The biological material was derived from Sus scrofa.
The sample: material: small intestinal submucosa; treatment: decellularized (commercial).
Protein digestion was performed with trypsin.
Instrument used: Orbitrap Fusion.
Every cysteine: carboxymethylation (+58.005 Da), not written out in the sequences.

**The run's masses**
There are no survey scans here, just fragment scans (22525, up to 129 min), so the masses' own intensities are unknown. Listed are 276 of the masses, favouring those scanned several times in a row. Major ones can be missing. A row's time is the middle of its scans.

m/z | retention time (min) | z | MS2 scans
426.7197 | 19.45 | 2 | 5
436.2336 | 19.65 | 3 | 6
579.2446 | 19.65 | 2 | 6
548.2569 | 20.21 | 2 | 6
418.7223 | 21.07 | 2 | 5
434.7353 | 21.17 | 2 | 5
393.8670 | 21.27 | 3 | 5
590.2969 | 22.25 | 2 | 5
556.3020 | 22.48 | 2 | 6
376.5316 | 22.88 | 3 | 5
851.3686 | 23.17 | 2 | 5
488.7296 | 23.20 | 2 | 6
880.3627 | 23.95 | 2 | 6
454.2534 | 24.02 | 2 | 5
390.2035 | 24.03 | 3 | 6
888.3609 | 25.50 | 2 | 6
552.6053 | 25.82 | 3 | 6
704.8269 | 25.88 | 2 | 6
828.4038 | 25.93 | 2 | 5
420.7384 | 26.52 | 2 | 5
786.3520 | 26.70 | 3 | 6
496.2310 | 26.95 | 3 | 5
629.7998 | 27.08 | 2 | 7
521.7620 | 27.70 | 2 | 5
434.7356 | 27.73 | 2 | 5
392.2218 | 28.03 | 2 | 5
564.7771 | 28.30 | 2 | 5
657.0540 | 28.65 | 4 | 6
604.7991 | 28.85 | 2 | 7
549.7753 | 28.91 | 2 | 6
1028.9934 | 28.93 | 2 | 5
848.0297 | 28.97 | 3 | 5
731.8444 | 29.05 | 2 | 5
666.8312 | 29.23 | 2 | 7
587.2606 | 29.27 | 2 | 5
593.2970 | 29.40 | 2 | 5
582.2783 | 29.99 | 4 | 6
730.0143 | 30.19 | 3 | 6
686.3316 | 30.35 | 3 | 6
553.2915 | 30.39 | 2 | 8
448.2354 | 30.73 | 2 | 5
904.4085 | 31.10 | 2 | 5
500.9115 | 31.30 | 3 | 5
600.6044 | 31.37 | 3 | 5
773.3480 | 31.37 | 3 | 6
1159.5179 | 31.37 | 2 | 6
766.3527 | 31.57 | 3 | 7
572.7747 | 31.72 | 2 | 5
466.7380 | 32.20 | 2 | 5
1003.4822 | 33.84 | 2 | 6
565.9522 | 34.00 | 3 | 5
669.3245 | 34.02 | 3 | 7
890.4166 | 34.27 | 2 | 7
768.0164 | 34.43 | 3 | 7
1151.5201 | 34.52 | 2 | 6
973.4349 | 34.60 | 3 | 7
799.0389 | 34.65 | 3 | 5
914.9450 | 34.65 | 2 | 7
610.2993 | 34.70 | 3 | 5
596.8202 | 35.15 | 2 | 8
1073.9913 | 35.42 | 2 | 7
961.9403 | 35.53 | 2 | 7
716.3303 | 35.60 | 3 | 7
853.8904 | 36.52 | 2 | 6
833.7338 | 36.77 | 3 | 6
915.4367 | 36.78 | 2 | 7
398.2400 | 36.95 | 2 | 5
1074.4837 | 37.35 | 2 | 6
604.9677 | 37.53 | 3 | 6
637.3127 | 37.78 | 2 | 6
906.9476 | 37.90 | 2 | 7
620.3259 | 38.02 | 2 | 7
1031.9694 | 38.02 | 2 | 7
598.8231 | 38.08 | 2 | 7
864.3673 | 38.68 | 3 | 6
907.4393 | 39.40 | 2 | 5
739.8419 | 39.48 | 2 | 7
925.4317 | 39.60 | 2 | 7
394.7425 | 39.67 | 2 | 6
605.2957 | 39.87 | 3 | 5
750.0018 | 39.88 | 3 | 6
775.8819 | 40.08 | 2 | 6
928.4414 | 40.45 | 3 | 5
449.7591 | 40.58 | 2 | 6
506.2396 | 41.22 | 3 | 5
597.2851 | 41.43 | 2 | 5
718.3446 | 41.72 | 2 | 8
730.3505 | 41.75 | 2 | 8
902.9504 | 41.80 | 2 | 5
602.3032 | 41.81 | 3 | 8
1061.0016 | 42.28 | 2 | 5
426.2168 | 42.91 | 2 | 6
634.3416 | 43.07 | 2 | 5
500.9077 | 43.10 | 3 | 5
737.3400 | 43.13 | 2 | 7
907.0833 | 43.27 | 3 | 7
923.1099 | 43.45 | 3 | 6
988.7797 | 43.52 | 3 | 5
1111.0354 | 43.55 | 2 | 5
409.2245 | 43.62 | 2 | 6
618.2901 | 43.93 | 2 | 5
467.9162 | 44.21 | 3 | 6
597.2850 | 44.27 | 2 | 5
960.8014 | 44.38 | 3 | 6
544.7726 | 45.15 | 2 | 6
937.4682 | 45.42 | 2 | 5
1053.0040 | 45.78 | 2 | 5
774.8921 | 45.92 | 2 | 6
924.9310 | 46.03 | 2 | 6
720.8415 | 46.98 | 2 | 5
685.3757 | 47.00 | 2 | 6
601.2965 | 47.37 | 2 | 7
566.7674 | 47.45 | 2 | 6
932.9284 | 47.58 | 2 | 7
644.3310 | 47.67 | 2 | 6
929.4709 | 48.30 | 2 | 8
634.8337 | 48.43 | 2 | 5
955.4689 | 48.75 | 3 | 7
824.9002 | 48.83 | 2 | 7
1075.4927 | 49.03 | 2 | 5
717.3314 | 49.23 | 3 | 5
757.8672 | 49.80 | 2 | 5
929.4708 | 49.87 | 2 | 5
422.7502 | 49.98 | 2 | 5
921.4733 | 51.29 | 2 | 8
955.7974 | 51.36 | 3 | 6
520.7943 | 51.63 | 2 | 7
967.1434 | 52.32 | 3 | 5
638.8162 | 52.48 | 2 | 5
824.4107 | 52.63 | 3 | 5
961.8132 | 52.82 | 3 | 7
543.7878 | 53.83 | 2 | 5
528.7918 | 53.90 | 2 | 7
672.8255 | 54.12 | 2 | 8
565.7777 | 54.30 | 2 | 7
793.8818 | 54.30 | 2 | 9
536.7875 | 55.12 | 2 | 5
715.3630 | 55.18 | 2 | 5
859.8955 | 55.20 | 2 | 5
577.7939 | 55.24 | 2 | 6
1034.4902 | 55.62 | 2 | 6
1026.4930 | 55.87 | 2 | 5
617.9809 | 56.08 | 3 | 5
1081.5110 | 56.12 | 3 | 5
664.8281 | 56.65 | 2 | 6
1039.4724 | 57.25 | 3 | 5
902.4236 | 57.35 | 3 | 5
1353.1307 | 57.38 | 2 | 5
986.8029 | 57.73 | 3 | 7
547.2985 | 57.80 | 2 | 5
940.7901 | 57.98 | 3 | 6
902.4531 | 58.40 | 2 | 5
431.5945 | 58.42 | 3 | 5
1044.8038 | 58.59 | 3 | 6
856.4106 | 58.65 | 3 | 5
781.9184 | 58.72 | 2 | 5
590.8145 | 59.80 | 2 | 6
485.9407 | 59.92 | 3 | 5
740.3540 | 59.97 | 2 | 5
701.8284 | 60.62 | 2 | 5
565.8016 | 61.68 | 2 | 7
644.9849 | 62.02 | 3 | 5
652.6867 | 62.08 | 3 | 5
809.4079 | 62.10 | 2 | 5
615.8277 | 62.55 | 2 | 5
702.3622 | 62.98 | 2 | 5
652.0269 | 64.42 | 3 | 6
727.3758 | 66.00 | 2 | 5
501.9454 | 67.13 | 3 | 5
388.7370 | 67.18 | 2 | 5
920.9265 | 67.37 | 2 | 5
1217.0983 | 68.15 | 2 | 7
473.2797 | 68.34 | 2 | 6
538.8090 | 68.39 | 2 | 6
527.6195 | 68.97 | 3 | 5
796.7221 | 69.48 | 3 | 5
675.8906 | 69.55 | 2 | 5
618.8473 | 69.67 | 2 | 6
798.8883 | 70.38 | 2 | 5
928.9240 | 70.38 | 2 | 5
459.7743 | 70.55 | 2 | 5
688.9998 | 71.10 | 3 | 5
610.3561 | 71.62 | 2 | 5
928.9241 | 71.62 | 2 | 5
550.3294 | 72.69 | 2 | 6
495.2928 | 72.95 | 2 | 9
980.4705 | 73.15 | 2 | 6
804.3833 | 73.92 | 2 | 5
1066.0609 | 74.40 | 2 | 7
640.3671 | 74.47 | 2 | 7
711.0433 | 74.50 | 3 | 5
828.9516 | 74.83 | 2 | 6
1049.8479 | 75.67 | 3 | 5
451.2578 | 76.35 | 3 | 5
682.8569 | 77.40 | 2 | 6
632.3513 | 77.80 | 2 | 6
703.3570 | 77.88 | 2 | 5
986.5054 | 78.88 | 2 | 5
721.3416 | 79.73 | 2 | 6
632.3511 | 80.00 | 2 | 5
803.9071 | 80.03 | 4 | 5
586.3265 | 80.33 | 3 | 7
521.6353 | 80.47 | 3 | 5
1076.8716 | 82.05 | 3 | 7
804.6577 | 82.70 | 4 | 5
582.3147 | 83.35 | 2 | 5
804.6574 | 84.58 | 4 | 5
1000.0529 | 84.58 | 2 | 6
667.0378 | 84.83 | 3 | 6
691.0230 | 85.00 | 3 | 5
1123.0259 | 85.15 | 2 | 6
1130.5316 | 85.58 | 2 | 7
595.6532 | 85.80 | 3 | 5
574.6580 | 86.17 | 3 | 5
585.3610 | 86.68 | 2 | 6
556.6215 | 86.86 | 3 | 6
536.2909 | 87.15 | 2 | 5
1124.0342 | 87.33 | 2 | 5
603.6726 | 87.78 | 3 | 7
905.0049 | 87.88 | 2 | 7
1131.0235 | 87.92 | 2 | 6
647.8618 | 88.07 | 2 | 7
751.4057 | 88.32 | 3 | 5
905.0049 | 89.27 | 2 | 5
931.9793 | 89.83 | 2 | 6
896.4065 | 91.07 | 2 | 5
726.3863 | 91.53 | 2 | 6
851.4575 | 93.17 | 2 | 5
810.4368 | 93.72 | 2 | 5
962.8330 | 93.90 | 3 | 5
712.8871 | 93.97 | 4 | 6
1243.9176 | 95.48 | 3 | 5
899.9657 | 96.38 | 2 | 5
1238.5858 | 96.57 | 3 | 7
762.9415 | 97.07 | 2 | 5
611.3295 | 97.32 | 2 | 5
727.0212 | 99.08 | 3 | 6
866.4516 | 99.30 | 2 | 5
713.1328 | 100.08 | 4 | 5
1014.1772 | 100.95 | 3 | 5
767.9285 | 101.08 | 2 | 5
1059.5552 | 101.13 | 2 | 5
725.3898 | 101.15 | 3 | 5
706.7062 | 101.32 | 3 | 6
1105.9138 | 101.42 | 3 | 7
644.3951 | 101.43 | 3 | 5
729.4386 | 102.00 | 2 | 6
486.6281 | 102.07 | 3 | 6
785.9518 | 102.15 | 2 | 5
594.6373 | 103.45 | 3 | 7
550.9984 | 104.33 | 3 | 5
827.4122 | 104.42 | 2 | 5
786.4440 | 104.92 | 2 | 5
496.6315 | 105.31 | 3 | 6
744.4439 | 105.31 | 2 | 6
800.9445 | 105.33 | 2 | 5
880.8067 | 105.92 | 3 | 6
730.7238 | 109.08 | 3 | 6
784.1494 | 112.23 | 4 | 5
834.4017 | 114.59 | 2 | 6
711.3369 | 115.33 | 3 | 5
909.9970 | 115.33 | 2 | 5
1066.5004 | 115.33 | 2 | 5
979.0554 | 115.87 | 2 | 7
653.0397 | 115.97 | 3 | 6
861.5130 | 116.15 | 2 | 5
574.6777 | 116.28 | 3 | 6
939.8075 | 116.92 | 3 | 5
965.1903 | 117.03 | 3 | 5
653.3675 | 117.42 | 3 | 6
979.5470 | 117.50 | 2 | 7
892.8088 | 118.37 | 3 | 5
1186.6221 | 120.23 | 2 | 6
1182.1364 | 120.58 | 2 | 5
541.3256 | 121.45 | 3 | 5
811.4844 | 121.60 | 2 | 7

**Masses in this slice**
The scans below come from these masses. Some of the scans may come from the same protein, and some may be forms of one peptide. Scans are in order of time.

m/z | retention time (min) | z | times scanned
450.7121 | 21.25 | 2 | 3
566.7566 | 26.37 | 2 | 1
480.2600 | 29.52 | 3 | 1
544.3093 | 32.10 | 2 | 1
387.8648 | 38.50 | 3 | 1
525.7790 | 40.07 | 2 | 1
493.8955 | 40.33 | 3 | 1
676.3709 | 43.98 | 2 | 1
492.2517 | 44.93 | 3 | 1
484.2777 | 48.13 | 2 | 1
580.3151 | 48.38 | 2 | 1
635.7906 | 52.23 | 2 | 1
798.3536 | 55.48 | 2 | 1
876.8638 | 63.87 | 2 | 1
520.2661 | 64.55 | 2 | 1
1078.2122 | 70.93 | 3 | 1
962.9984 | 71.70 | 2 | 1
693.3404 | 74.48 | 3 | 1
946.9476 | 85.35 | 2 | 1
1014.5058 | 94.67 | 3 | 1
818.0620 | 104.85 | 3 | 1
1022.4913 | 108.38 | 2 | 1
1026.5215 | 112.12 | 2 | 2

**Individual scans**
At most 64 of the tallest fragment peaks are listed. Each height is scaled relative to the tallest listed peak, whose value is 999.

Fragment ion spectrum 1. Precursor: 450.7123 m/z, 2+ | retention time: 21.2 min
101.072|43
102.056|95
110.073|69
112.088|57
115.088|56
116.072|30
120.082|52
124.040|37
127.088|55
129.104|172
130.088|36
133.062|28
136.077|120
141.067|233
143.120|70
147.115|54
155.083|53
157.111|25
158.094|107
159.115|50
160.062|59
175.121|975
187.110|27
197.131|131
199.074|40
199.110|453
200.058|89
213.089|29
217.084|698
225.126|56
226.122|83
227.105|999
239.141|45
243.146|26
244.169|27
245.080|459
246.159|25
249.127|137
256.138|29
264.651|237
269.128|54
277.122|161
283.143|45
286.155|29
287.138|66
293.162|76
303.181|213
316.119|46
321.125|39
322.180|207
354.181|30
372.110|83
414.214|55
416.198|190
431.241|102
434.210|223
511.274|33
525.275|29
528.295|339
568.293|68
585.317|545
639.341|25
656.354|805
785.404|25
Interpretation: no confident match

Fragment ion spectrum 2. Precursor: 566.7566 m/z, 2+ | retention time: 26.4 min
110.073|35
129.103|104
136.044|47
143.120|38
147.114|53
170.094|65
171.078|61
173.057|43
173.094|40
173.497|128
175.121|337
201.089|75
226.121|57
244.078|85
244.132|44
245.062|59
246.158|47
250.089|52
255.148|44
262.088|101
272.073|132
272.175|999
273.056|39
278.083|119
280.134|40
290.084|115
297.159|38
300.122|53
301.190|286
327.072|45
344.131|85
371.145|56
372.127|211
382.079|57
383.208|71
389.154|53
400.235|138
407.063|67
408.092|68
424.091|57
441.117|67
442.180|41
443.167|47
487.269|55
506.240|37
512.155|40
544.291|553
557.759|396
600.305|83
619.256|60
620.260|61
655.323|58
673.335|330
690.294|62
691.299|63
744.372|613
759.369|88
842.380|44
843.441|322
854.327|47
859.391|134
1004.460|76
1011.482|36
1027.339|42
Interpretation: QCVAEGSPQR
Chance of being right: 0.98
Marked peaks: 175.121 [y1 +R], 400.235 [y3 +PQ], 487.269 [y4 +S], 544.291 [y5 +G], 673.335 [y6 +E], 744.372 [y7 +A], 843.441 [y8 +V], 1004.460 [y9 +C], 290.084 [b2 +QC], 389.154 [b3 +V], 383.208 [y3-NH3], 655.323 [y6-H2O], 272.073 [b2-H2O], 273.056 [b2-NH3], 371.145 [b3-H2O], 372.127 [b3-NH3], 442.180 [b4-H2O], 443.167 [b4-NH3], 262.088 [a2], 557.759 [precursor-H2O²⁺], 173.094 [internal AE-CO], 201.089 [internal AE], 226.121 [internal PQ]

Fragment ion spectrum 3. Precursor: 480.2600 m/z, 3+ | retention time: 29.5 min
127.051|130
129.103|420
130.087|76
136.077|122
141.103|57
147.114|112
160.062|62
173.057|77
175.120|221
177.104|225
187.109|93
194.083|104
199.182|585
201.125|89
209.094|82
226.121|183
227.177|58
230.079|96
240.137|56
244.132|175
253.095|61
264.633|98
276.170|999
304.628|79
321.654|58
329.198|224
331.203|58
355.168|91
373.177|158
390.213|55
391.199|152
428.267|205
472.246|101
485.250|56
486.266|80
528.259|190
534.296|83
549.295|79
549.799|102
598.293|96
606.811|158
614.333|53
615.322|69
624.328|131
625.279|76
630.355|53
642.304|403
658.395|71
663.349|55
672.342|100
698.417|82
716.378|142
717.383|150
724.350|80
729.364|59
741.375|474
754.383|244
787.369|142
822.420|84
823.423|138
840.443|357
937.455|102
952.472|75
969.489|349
Interpretation: LIDKEVVNHDTR
Chance of being right: 0.99
Marked peaks: 175.120 [y1 +R], 276.170 [y2 +T], 391.199 [y3 +D], 528.259 [y4 +H], 264.633 [y4²⁺], 642.304 [y5 +N], 321.654 [y5²⁺], 741.375 [y6 +V], 840.443 [y7 +V], 969.489 [y8 +E], 485.250 [y8²⁺], 549.295 [y9²⁺ +K], 606.811 [y10²⁺ +D], 663.349 [y11²⁺ +I], 227.177 [b2 +LI], 698.417 [b6], 625.279 [y5-NH3], 724.350 [y6-NH3], 823.423 [y7-NH3], 952.472 [y8-NH3], 598.293 [y10-NH3²⁺], 624.328 [b11-NH3²⁺], 199.182 [a2], 244.132 [internal DK], 253.095 [internal HD], 355.168 [internal DKE-H2O], 373.177 [internal DKE], 472.246 [internal DKEV], 549.799 [y9²⁺+i]

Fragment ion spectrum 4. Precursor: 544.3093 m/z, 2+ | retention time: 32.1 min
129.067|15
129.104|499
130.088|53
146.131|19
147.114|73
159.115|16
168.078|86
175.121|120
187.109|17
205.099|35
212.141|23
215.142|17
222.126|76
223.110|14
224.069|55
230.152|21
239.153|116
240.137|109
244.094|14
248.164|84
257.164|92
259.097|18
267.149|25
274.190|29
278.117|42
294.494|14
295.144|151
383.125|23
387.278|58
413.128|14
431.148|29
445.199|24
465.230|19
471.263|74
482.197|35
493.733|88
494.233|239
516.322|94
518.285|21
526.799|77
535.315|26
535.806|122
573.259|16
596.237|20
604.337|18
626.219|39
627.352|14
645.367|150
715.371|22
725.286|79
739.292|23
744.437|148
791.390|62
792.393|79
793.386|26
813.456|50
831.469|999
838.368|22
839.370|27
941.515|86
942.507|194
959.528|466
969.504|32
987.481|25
Interpretation: KQSVEEIVR
Chance of being right: 0.99
Marked peaks: 175.121 [y1 +R], 274.190 [y2 +V], 387.278 [y3 +I], 516.322 [y4 +E], 645.367 [y5 +E], 744.437 [y6 +V], 831.469 [y7 +S], 959.528 [y8 +Q], 257.164 [b2 +KQ], 627.352 [y5-H2O], 813.456 [y7-H2O], 941.515 [y8-H2O], 942.507 [y8-NH3], 471.263 [y8-H2O²⁺], 239.153 [b2-H2O], 240.137 [b2-NH3], 535.315 [precursor-H2O²⁺], 535.806 [precursor-NH3²⁺], 159.115 [internal SV-CO], 187.109 [internal SV], 259.097 [internal EE], 445.199 [internal SVEE]

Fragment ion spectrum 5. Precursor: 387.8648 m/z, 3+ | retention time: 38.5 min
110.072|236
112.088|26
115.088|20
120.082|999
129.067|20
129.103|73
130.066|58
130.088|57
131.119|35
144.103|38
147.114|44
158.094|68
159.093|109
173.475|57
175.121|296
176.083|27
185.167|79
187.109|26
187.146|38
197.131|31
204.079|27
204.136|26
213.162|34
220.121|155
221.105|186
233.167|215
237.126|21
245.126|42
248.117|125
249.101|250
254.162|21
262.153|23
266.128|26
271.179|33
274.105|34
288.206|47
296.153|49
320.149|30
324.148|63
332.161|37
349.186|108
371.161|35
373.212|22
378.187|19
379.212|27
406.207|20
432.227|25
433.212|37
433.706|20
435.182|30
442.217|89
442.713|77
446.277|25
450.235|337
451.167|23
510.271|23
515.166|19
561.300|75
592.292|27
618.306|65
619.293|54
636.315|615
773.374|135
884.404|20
Interpretation: FIQHWTSSR
Chance of being right: 0.99
Marked peaks: 175.121 [y1 +R], 262.153 [y2 +S], 349.186 [y3 +S], 450.235 [y4 +T], 636.315 [y5 +W], 773.374 [y6 +H], 158.094 [y1-NH3], 245.126 [y2-NH3], 332.161 [y3-NH3], 432.227 [y4-H2O], 433.212 [y4-NH3], 618.306 [y5-H2O], 619.293 [y5-NH3], 378.187 [y6-H2O²⁺], 884.404 [y7-NH3], 442.713 [y7-NH3²⁺], 442.217 [b7-NH3²⁺], 233.167 [a2], 266.128 [internal QH], 296.153 [internal HW-CO], 324.148 [internal HW], 379.212 [internal IQH], 110.072 [H immonium], 112.088 [R-NH3 immonium], 120.082 [F immonium], 159.093 [W immonium]

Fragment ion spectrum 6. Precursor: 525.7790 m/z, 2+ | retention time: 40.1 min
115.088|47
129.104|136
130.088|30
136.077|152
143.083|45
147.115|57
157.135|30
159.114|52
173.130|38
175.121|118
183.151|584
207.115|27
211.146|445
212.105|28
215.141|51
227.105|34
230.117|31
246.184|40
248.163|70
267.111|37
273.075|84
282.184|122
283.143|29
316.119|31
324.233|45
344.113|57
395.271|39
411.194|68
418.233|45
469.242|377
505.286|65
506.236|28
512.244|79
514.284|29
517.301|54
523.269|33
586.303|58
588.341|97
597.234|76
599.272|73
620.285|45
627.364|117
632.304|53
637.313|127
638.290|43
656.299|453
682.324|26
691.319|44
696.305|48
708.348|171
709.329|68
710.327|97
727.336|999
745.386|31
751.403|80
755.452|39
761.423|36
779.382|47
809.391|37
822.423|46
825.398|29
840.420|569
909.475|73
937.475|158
Interpretation: LPLAGSTM(diox)TK
Chance of being right: 0.90
Marked peaks: 147.115 [y1 +K], 248.163 [y2 +T], 411.194 [y3 +M(diox)], 512.244 [y4 +T], 599.272 [y5 +S], 656.299 [y6 +G], 727.336 [y7 +A], 840.420 [y8 +L], 937.475 [y9 +P], 469.242 [y9²⁺], 211.146 [b2 +LP], 324.233 [b3 +L], 395.271 [b4 +A], 129.104 [y1-H2O], 130.088 [y1-NH3], 638.290 [y6-H2O], 709.329 [y7-H2O], 183.151 [a2], 282.184 [internal PLA]

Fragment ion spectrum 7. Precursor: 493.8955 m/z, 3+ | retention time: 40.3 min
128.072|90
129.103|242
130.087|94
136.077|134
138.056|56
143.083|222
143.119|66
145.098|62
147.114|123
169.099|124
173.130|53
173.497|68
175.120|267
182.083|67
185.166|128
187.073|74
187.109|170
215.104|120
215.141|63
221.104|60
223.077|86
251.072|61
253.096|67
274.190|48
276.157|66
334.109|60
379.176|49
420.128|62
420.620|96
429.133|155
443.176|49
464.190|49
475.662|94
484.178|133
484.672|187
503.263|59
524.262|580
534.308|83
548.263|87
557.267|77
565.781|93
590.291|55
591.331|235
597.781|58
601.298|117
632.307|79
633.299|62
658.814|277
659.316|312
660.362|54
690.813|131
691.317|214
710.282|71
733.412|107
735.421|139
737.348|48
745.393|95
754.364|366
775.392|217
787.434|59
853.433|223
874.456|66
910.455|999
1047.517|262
Interpretation: VDAM(ox)HGVM(diox)GPYVR
Chance of being right: 0.90
Marked peaks: 175.120 [y1 +R], 274.190 [y2 +V], 534.308 [y4 +PY], 591.331 [y5 +G], 754.364 [y6 +M(diox)], 853.433 [y7 +V], 910.455 [y8 +G], 1047.517 [y9 +H], 524.262 [y9²⁺], 597.781 [y10²⁺ +M(ox)], 633.299 [y11²⁺ +A], 690.813 [y12²⁺ +D], 215.104 [b2 +VD], 565.781 [y10-CH4SO²⁺], 601.298 [y11-CH4SO²⁺], 658.814 [y12-CH4SO²⁺], 187.109 [a2], 187.073 [internal DA], 334.109 [internal DAM(ox)], 136.077 [Y immonium], 659.316 [y12-CH4SO²⁺+i], 691.317 [y12²⁺+i]

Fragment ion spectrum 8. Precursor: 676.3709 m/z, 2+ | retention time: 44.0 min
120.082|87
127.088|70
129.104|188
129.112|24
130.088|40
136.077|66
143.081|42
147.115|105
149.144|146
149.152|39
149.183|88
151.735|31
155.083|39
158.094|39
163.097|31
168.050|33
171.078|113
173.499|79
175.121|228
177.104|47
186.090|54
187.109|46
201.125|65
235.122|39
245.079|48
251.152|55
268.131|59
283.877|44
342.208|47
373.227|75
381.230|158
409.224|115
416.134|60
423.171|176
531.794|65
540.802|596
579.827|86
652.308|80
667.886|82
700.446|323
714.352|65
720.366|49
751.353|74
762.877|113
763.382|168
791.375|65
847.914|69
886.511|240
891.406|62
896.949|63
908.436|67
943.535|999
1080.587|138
Interpretation: ASLHGGEPTTILR
Chance of being right: 0.90
Marked peaks: 175.121 [y1 +R], 700.446 [y6], 886.511 [y8 +GE], 943.535 [y9 +G], 1080.587 [y10 +H], 540.802 [y10²⁺], 409.224 [b4], 652.308 [b7 +GGE], 158.094 [y1-NH3], 342.208 [y6-NH3²⁺], 531.794 [y10-H2O²⁺], 381.230 [a4], 201.125 [internal SL], 251.152 [internal LH]

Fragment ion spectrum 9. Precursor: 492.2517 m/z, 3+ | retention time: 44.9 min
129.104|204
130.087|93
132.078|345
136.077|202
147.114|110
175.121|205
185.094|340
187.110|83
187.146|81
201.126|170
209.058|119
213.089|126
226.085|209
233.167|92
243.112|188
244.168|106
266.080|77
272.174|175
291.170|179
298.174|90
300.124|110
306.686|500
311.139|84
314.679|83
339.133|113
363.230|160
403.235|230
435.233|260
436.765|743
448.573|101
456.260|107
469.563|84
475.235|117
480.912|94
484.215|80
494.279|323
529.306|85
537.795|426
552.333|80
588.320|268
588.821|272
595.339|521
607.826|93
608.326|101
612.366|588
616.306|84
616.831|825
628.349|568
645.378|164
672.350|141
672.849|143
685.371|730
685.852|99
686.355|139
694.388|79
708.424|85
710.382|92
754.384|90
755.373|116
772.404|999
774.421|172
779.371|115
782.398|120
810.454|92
Interpretation: NQGTSDFLPSRPR
Chance of being right: 0.99
Marked peaks: 175.121 [y1 +R], 272.174 [y2 +P], 612.366 [y5 +PSR], 306.686 [y5²⁺], 363.230 [y6²⁺ +L], 436.765 [y7²⁺ +F], 494.279 [y8²⁺ +D], 537.795 [y9²⁺ +S], 588.320 [y10²⁺ +T], 616.831 [y11²⁺ +G], 243.112 [b2 +NQ], 595.339 [y5-NH3], 298.174 [y5-NH3²⁺], 708.424 [y6-NH3], 607.826 [y11-H2O²⁺], 672.350 [y12-NH3²⁺], 226.085 [b2-NH3], 185.094 [internal PS], 588.821 [y10²⁺+i], 608.326 [y11-H2O²⁺+i], 672.849 [y12-NH3²⁺+i]

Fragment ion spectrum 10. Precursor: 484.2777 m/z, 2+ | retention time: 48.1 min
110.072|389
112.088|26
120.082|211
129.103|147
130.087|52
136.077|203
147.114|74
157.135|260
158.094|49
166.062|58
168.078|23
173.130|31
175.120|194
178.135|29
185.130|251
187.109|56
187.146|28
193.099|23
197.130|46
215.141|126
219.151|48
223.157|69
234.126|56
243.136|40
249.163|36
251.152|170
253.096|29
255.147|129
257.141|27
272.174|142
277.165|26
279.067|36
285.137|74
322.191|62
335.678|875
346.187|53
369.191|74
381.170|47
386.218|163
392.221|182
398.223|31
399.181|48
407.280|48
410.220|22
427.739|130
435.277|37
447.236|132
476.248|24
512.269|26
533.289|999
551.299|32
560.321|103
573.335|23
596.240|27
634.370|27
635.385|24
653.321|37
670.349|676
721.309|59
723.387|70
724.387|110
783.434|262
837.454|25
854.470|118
Interpretation: LALHFNPR
Chance of being right: 0.98
Marked peaks: 175.120 [y1 +R], 272.174 [y2 +P], 386.218 [y3 +N], 533.289 [y4 +F], 670.349 [y5 +H], 335.678 [y5²⁺], 783.434 [y6 +L], 392.221 [y6²⁺], 854.470 [y7 +A], 427.739 [y7²⁺], 185.130 [b2 +LA], 435.277 [b4 +LH], 158.094 [y1-NH3], 255.147 [y2-NH3], 369.191 [y3-NH3], 653.321 [y5-NH3], 157.135 [a2], 407.280 [a4], 223.157 [internal LH-CO], 251.152 [internal LH], 257.141 [internal HF-CO], 285.137 [internal HF], 322.191 [internal ALH], 398.223 [internal LHF], 399.181 [internal HFN], 512.269 [internal LHFN], 110.072 [H immonium], 112.088 [R-NH3 immonium], 120.082 [F immonium]

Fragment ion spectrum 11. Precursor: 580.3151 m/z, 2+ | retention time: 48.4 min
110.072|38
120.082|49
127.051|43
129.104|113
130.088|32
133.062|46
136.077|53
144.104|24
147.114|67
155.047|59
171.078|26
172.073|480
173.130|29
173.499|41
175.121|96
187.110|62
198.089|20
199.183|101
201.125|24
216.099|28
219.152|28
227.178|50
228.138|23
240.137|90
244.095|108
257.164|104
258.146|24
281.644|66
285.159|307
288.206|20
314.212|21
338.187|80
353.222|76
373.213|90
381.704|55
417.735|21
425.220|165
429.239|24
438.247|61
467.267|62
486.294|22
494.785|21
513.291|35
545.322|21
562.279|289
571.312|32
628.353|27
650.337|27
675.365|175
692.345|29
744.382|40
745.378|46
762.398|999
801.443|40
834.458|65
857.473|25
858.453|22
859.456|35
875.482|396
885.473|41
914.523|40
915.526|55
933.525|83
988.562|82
Interpretation: GNLISIHSYR
Chance of being right: 0.99
Marked peaks: 175.121 [y1 +R], 338.187 [y2 +Y], 425.220 [y3 +S], 562.279 [y4 +H], 675.365 [y5 +I], 762.398 [y6 +S], 381.704 [y6²⁺], 875.482 [y7 +I], 438.247 [y7²⁺], 988.562 [y8 +L], 494.785 [y8²⁺], 172.073 [b2 +GN], 285.159 [b3 +L], 744.382 [y6-H2O], 745.378 [y6-NH3], 857.473 [y7-H2O], 858.453 [y7-NH3], 429.239 [y7-H2O²⁺], 155.047 [b2-NH3], 467.267 [b5-H2O], 257.164 [a3], 571.312 [precursor-H2O²⁺], 173.130 [internal IS-CO], 199.183 [internal LI-CO], 201.125 [internal IS], 227.178 [internal LI], 228.138 [internal NL], 314.212 [internal LIS], 110.072 [H immonium], 136.077 [Y immonium]

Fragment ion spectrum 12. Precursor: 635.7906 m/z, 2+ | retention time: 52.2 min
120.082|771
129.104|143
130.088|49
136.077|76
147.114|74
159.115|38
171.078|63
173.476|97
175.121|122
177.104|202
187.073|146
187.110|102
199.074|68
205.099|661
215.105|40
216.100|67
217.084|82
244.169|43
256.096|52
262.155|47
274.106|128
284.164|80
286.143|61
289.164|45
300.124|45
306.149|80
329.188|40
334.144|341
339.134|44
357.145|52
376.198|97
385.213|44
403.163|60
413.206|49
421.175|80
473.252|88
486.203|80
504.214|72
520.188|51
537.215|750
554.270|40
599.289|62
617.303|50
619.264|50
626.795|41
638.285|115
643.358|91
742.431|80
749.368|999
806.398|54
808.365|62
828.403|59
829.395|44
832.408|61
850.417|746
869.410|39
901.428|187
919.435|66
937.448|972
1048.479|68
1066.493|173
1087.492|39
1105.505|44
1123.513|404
Interpretation: FGESTIVCNSR
Chance of being right: 0.99
Marked peaks: 175.121 [y1 +R], 262.155 [y2 +S], 376.198 [y3 +N], 537.215 [y4 +C], 749.368 [y6 +IV], 850.417 [y7 +T], 937.448 [y8 +S], 1066.493 [y9 +E], 1123.513 [y10 +G], 205.099 [b2 +FG], 334.144 [b3 +E], 421.175 [b4 +S], 520.188 [y4-NH3], 832.408 [y7-H2O], 919.435 [y8-H2O], 1048.479 [y9-H2O], 1105.505 [y10-H2O], 403.163 [b4-H2O], 504.214 [b5-H2O], 617.303 [b6-H2O], 177.104 [a2], 306.149 [a3], 626.795 [precursor-H2O²⁺], 187.073 [internal GE], 199.074 [internal ES-H2O], 217.084 [internal ES], 256.096 [internal GES-H2O], 274.106 [internal GES], 120.082 [F immonium]

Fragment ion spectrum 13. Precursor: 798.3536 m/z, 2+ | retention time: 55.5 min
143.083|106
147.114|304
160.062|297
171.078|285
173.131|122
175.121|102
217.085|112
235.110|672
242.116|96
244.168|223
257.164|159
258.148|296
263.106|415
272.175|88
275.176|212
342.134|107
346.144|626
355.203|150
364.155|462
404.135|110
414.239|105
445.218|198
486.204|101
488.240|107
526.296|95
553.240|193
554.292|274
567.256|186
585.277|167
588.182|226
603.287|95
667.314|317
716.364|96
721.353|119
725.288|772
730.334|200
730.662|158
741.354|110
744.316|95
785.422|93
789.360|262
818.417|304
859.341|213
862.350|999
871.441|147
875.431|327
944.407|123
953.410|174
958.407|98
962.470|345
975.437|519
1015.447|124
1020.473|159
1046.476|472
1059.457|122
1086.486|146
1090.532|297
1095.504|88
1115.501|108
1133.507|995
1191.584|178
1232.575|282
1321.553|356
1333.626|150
Interpretation: DFTVSALHGDM(diox)DQK
Chance of being right: 0.85
Marked peaks: 147.114 [y1 +K], 275.176 [y2 +Q], 553.240 [y4 +M(diox)D], 725.288 [y6 +GD], 862.350 [y7 +H], 975.437 [y8 +L], 1046.476 [y9 +A], 1133.507 [y10 +S], 567.256 [y10²⁺], 1232.575 [y11 +V], 1333.626 [y12 +T], 667.314 [y12²⁺], 263.106 [b2 +DF], 364.155 [b3 +T], 871.441 [b8], 1321.553 [b12], 257.164 [y2-H2O], 258.148 [y2-NH3], 958.407 [y8-NH3], 1115.501 [y10-H2O], 346.144 [b3-H2O], 445.218 [b4-H2O], 603.287 [b6-H2O], 716.364 [b7-H2O], 235.110 [a2], 789.360 [precursor-H2O²⁺]

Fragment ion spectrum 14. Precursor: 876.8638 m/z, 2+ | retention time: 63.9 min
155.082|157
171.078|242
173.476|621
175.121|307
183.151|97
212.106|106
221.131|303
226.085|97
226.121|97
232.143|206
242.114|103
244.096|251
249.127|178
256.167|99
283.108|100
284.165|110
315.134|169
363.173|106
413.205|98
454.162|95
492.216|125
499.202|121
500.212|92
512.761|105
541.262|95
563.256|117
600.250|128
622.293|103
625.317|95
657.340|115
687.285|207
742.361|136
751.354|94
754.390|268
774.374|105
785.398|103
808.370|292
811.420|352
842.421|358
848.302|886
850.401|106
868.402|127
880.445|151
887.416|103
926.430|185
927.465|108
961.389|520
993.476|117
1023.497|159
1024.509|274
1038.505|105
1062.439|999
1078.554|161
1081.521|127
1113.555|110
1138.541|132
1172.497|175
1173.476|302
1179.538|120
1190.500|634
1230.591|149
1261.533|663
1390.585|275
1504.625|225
Interpretation: TFNEAQTICSTCYR
Chance of being right: 0.99
Marked peaks: 175.121 [y1 +R], 499.202 [y3 +CY], 600.250 [y4 +T], 687.285 [y5 +S], 848.302 [y6 +C], 961.389 [y7 +I], 1062.439 [y8 +T], 1190.500 [y9 +Q], 1261.533 [y10 +A], 1390.585 [y11 +E], 1504.625 [y12 +N], 249.127 [b2 +TF], 363.173 [b3 +N], 492.216 [b4 +E], 563.256 [b5 +A], 1172.497 [y9-H2O], 1173.476 [y9-NH3], 221.131 [a2], 226.085 [internal NE-H2O], 244.096 [internal NE], 315.134 [internal NEA]

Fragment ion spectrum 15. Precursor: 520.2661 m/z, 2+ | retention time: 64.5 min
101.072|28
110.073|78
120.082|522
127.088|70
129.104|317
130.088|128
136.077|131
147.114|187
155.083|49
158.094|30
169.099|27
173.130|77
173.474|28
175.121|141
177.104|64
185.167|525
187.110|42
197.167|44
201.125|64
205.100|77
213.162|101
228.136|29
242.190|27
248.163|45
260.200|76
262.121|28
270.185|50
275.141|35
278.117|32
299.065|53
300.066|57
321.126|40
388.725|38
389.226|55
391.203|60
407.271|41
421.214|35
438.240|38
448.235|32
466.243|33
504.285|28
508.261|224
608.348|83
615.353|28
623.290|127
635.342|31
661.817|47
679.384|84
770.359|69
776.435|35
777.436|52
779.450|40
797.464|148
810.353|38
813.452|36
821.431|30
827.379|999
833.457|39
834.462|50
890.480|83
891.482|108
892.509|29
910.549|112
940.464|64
Interpretation: VIGFDAVM(diox)R
Chance of being right: 0.90
Marked peaks: 175.121 [y1 +R], 508.261 [y4 +AVM(diox)], 623.290 [y5 +D], 770.359 [y6 +F], 827.379 [y7 +G], 940.464 [y8 +I], 213.162 [b2 +VI], 270.185 [b3 +G], 158.094 [y1-NH3], 321.126 [y2-NH3], 810.353 [y7-NH3], 185.167 [a2], 242.190 [a3], 177.104 [internal GF-CO], 205.100 [internal GF], 120.082 [F immonium]

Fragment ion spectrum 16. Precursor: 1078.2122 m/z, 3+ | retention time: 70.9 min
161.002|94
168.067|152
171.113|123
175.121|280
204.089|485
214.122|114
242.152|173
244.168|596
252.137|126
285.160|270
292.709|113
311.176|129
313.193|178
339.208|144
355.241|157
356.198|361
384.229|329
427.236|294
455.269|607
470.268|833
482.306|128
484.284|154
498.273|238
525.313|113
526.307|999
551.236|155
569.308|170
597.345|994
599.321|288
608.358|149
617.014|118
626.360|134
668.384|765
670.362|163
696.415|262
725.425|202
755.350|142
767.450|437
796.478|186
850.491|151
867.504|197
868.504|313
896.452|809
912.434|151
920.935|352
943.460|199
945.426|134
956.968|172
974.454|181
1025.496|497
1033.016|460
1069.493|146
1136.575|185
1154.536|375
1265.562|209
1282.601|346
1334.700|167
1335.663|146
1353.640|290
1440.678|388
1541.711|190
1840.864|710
Interpretation: AVAAAAAAAVTPTAIAAPTTTSAQEEPEAEPEPK
Chance of being right: 0.99
Marked peaks: 244.168 [y2 +PK], 470.268 [y4 +PE], 599.321 [y5 +E], 896.452 [y8 +PEA], 1025.496 [y9 +E], 1154.536 [y10 +E], 1282.601 [y11 +Q], 1353.640 [y12 +A], 1440.678 [y13 +S], 1541.711 [y14 +T], 1840.864 [y17 +PTT], 920.935 [y17²⁺], 171.113 [b2 +AV], 242.152 [b3 +A], 313.193 [b4 +A], 384.229 [b5 +A], 455.269 [b6 +A], 526.307 [b7 +A], 597.345 [b8 +A], 668.384 [b9 +A], 767.450 [b10 +V], 868.504 [b11 +T], 1265.562 [y11-NH3], 912.434 [y17-NH3²⁺], 850.491 [b11-H2O], 214.122 [internal AAA], 285.160 [internal AAAA], 525.313 [internal PTAIAA]

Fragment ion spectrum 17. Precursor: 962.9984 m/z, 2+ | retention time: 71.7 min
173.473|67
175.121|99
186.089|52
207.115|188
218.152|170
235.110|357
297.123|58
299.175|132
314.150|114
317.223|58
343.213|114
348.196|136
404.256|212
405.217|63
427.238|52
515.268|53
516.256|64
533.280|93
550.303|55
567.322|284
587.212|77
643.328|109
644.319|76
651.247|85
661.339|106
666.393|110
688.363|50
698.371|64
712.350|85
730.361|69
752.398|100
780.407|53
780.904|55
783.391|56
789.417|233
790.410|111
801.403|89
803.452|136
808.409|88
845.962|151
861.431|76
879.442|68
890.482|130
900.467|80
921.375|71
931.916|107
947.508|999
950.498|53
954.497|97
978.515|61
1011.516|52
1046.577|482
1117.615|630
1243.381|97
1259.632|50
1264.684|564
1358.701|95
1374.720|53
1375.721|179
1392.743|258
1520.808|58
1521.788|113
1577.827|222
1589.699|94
Interpretation: SFIGQQFAVGSHVYSVAK
Chance of being right: 0.99
Marked peaks: 218.152 [y2 +AK], 317.223 [y3 +V], 404.256 [y4 +S], 567.322 [y5 +Y], 666.393 [y6 +V], 803.452 [y7 +H], 890.482 [y8 +S], 947.508 [y9 +G], 1046.577 [y10 +V], 1117.615 [y11 +A], 1264.684 [y12 +F], 1392.743 [y13 +Q], 1520.808 [y14 +Q], 1577.827 [y15 +G], 789.417 [y15²⁺], 845.962 [y16²⁺ +I], 235.110 [b2 +SF], 348.196 [b3 +I], 405.217 [b4 +G], 533.280 [b5 +Q], 661.339 [b6 +Q], 808.409 [b7 +F], 879.442 [b8 +A], 978.515 [b9 +V], 1259.632 [b12 +GSH], 1358.701 [b13 +V], 550.303 [y11-H2O²⁺], 1375.721 [y13-NH3], 688.363 [y13-NH3²⁺], 752.398 [y14-NH3²⁺], 780.407 [y15-H2O²⁺], 780.904 [y15-NH3²⁺], 515.268 [b5-H2O], 516.256 [b5-NH3], 643.328 [b6-H2O], 644.319 [b6-NH3], 861.431 [b8-H2O], 207.115 [a2], 954.497 [precursor-NH3²⁺], 186.089 [internal GQ], 299.175 [internal IGQ], 314.150 [internal GQQ], 427.238 [internal IGQQ]

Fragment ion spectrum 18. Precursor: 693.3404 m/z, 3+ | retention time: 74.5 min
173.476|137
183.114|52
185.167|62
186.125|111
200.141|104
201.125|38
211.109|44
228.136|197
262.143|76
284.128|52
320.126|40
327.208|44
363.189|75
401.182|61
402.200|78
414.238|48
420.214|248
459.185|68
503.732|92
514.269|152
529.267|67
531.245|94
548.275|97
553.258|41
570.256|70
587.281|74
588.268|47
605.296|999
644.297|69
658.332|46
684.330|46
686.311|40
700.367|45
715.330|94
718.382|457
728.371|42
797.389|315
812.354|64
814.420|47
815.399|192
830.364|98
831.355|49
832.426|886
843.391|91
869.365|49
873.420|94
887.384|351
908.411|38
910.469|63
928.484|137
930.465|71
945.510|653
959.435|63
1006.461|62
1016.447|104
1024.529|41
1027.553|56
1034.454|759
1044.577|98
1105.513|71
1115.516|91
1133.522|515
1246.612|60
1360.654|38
Interpretation: GKIDDDADGFVINLGQGTDK
Chance of being right: 0.99
Marked peaks: 262.143 [y2 +DK], 363.189 [y3 +T], 420.214 [y4 +G], 548.275 [y5 +Q], 605.296 [y6 +G], 718.382 [y7 +L], 832.426 [y8 +N], 945.510 [y9 +I], 1044.577 [y10 +V], 186.125 [b2 +GK], 414.238 [b4 +ID], 529.267 [b5 +D], 644.297 [b6 +D], 715.330 [b7 +A], 830.364 [b8 +D], 887.384 [b9 +G], 1034.454 [b10 +F], 1133.522 [b11 +V], 1246.612 [b12 +I], 1360.654 [b13 +N], 402.200 [y4-H2O], 531.245 [y5-NH3], 587.281 [y6-H2O], 588.268 [y6-NH3], 700.367 [y7-H2O], 814.420 [y8-H2O], 815.399 [y8-NH3], 928.484 [y9-NH3], 1027.553 [y10-NH3], 812.354 [b8-H2O], 1016.447 [b10-H2O], 1115.516 [b11-H2O], 728.371 [b14-H2O²⁺], 1006.461 [a10], 200.141 [internal IN-CO], 228.136 [internal IN], 320.126 [internal DGF], 327.208 [internal VIN]

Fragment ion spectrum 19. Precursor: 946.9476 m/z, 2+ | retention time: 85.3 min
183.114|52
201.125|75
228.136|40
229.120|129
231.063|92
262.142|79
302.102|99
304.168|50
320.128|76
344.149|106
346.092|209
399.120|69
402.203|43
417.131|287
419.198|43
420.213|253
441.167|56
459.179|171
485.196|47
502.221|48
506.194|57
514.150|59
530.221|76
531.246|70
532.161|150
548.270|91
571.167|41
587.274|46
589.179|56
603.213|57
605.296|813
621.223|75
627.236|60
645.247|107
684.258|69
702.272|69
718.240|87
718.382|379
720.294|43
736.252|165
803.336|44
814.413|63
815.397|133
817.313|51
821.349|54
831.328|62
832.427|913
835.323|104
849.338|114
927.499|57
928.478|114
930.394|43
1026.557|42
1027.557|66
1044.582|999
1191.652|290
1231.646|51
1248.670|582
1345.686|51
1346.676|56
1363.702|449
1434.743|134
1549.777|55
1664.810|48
Compared with scan 18, the neutral mass is about 185.12 Da lighter. Recurring here: that scan's y2, y4, y5, y6, y7, y8 and y10. Moved by the same mass: scan 18's b4 to 229.120 (b2 here), b5 to 344.149 (b3 here), b6 to 459.179 (b4 here), b7 to 530.221 (b5 here), b8 to 645.247 (b6 here).
Interpretation: IDDDADGFVINLGQGTDK
Chance of being right: 0.99
Marked peaks: 262.142 [y2 +DK], 420.213 [y4 +GT], 548.270 [y5 +Q], 605.296 [y6 +G], 718.382 [y7 +L], 832.427 [y8 +N], 1044.582 [y10 +VI], 1191.652 [y11 +F], 1248.670 [y12 +G], 1363.702 [y13 +D], 1434.743 [y14 +A], 1549.777 [y15 +D], 1664.810 [y16 +D], 229.120 [b2 +ID], 344.149 [b3 +D], 459.179 [b4 +D], 530.221 [b5 +A], 645.247 [b6 +D], 702.272 [b7 +G], 849.338 [b8 +F], 402.203 [y4-H2O], 531.246 [y5-NH3], 814.413 [y8-H2O], 815.397 [y8-NH3], 927.499 [y9-H2O], 928.478 [y9-NH3], 1027.557 [y10-NH3], 1231.646 [y12-NH3], 1345.686 [y13-H2O], 1346.676 [y13-NH3], 441.167 [b4-H2O], 627.236 [b6-H2O], 684.258 [b7-H2O], 831.328 [b8-H2O], 930.394 [b9-H2O], 201.125 [a2], 502.221 [a5], 228.136 [internal IN], 231.063 [internal DD], 302.102 [internal DDA], 304.168 [internal GFV], 320.128 [internal DGF], 346.092 [internal DDD], 417.131 [internal DDDA], 419.198 [internal DGFV]

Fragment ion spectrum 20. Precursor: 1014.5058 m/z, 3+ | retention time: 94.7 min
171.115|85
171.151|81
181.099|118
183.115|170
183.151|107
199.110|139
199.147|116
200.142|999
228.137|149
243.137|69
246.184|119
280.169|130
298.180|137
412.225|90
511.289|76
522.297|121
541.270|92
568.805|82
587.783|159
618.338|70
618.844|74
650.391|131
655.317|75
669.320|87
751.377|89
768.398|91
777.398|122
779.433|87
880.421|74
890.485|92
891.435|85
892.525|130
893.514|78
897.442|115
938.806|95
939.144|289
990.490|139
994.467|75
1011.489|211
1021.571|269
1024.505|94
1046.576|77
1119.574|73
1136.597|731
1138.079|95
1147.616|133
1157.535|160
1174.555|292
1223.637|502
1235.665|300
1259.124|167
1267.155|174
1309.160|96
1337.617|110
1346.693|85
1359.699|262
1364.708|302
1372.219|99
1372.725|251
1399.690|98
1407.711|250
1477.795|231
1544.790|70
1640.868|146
Interpretation: unidentified

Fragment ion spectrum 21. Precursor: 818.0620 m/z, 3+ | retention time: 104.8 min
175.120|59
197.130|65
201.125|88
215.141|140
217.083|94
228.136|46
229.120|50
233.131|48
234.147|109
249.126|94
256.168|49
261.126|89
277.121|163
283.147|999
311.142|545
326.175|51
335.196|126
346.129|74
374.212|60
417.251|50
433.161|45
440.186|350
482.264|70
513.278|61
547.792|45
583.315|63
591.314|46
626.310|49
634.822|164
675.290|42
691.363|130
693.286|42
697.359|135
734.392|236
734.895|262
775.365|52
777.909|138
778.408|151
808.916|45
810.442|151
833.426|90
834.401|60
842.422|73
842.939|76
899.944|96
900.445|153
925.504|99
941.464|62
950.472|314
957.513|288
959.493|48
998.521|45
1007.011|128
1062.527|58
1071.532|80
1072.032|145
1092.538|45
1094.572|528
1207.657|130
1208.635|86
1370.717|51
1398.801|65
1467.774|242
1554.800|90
Interpretation: YFEITDESPYIHFLNTFTSK
Chance of being right: 0.99
Marked peaks: 234.147 [y2 +SK], 335.196 [y3 +T], 482.264 [y4 +F], 583.315 [y5 +T], 697.359 [y6 +N], 810.442 [y7 +L], 957.513 [y8 +F], 1094.572 [y9 +H], 547.792 [y9²⁺], 1207.657 [y10 +I], 1370.717 [y11 +Y], 1467.774 [y12 +P], 734.392 [y12²⁺], 1554.800 [y13 +S], 777.909 [y13²⁺], 842.422 [y14²⁺ +E], 899.944 [y15²⁺ +D], 950.472 [y16²⁺ +T], 1007.011 [y17²⁺ +I], 1071.532 [y18²⁺ +E], 311.142 [b2 +YF], 440.186 [b3 +E], 833.426 [y14-H2O²⁺], 941.464 [y16-H2O²⁺], 1062.527 [y18-H2O²⁺], 283.147 [a2], 197.130 [internal IT-H2O], 215.141 [internal IT], 217.083 [internal TD], 228.136 [internal LN], 233.131 [internal PY-CO], 249.126 [internal TF], 261.126 [internal PY], 277.121 [internal FE], 346.129 [internal TDE], 374.212 [internal PYI], 433.161 [internal TDES], 734.895 [y12²⁺+i], 778.408 [y13²⁺+i], 900.445 [y15²⁺+i], 1072.032 [y18²⁺+i]

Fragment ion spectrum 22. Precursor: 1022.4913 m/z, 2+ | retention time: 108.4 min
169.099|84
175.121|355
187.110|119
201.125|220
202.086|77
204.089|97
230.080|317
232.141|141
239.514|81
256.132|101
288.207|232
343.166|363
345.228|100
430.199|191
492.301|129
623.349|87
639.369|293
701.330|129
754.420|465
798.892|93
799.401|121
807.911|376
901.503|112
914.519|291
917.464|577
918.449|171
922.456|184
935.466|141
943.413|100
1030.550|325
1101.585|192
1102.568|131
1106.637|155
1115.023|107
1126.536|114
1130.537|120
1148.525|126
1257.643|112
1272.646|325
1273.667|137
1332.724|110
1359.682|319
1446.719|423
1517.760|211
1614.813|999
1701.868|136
Interpretation: NDLSPASSGNAIYDFFIGR
Chance of being right: 0.99
Marked peaks: 175.121 [y1 +R], 232.141 [y2 +G], 345.228 [y3 +I], 492.301 [y4 +F], 639.369 [y5 +F], 917.464 [y7 +YD], 1030.550 [y8 +I], 1101.585 [y9 +A], 1272.646 [y11 +GN], 1359.682 [y12 +S], 1446.719 [y13 +S], 1517.760 [y14 +A], 1614.813 [y15 +P], 807.911 [y15²⁺], 230.080 [b2 +ND], 343.166 [b3 +L], 430.199 [b4 +S], 943.413 [b10], 798.892 [y15-H2O²⁺], 799.401 [y15-NH3²⁺], 202.086 [a2], 169.099 [internal PA], 201.125 [internal LS], 256.132 [internal SPA]

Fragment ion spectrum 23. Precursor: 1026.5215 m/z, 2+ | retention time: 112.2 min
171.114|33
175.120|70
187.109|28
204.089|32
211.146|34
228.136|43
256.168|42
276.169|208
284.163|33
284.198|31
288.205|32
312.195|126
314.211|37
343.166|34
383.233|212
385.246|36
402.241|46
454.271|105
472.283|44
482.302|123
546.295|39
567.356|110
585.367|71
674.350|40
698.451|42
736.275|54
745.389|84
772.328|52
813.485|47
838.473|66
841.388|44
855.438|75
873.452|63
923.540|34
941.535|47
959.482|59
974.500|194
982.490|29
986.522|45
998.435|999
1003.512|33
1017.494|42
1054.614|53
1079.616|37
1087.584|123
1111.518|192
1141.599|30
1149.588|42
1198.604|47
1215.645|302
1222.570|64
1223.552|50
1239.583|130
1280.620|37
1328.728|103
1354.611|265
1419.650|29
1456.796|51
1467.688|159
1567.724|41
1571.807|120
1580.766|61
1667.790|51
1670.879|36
Interpretation: AVITSLLDQIPEM(diox)FADTR
Chance of being right: 0.85
Marked peaks: 175.120 [y1 +R], 276.169 [y2 +T], 772.328 [y6], 998.435 [y8 +PE], 1111.518 [y9 +I], 1239.583 [y10 +Q], 1354.611 [y11 +D], 1467.688 [y12 +L], 1580.766 [y13 +L], 1667.790 [y14 +S], 171.114 [b2 +AV], 284.198 [b3 +I], 385.246 [b4 +T], 472.283 [b5 +S], 585.367 [b6 +L], 698.451 [b7 +L], 813.485 [b8 +D], 941.535 [b9 +Q], 1054.614 [b10 +I], 1222.570 [y10-NH3], 982.490 [y17-NH3²⁺], 454.271 [b5-H2O], 567.356 [b6-H2O], 923.540 [b9-H2O], 211.146 [internal IP], 314.211 [internal VIT]

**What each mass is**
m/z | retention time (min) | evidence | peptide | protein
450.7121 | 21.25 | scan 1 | not assigned | -
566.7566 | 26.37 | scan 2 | QCVAEGSPQR | NID1
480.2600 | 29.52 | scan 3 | LIDKEVVNHDTR | CYB5R3
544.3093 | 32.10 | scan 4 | KQSVEEIVR | PGM5
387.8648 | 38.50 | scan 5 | FIQHWTSSR | C-type lectin domain-containing protein (A0A4X1VP71)
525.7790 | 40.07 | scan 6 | LPLAGSTM(diox)TK | NID1
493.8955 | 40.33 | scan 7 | VDAM(ox)HGVM(diox)GPYVR | PGM5
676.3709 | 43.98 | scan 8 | ASLHGGEPTTILR | NID1
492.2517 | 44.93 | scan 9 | NQGTSDFLPSRPR | LOX
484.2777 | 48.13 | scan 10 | LALHFNPR | Galectin (A0A8D0V5S6)
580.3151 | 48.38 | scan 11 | GNLISIHSYR | C-type lectin domain-containing protein (A0A4X1VP71)
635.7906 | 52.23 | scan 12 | FGESTIVCNSR | Galectin (A0A8D0V5S6)
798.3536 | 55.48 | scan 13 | DFTVSALHGDM(diox)DQK | RNA helicase (A0A8D1XGK8)
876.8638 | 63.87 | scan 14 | TFNEAQTICSTCYR | C-type lectin domain-containing protein (A0A4X1VP71)
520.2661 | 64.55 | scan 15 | VIGFDAVM(diox)R | Protein transport protein Sec24C isoform X1 (A0A480ECL1)
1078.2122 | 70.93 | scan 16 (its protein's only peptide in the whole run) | AVAAAAAAAVTPTAIAAPTTTSAQEEPEAEPEPK | SRRM1 (rests on one peptide)
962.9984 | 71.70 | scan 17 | SFIGQQFAVGSHVYSVAK | PGM5
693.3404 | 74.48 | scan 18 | GKIDDDADGFVINLGQGTDK | Galectin (A0A8D0V5S6)
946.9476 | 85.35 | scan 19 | IDDDADGFVINLGQGTDK | Galectin (A0A8D0V5S6)
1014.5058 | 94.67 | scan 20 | not assigned | -
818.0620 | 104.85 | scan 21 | YFEITDESPYIHFLNTFTSK | Coronin (A0A8D1BZ38)
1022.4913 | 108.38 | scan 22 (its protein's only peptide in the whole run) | NDLSPASSGNAIYDFFIGR | Delta(14)-sterol reductase LBR (A0A8D1YCS2) (rests on one peptide)
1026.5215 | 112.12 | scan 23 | AVITSLLDQIPEM(diox)FADTR | Protein transport protein Sec24C isoform X1 (A0A480ECL1)

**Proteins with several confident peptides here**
- Scans 2, 6 and 8: 3 peptides of Nidogen-1 (NID1, F1RGY5). These scans cover residues 421-430, 951-960 and 999-1011 of its 1309 residues.
- Scans 4, 7 and 17: 3 peptides of Phosphoglucomutase 5 (PGM5, A0A4X1W5I4). These scans cover residues 227-239, 411-419 and 458-475 of its 567 residues.
- Scans 5, 11 and 14: 3 peptides of C-type lectin domain-containing protein (A0A4X1VP71). These scans cover residues 119-142 and 146-154 of its 224 residues.
- Scans 10, 12, 18 and 19: 4 peptides of Galectin (A0A8D0V5S6). These scans cover residues 22-60 of its 167 residues.
- Scans 15 and 23: 2 peptides of Protein transport protein Sec24C isoform X1 (A0A480ECL1). These scans cover residues 620-637 and 770-778 of its 1118 residues.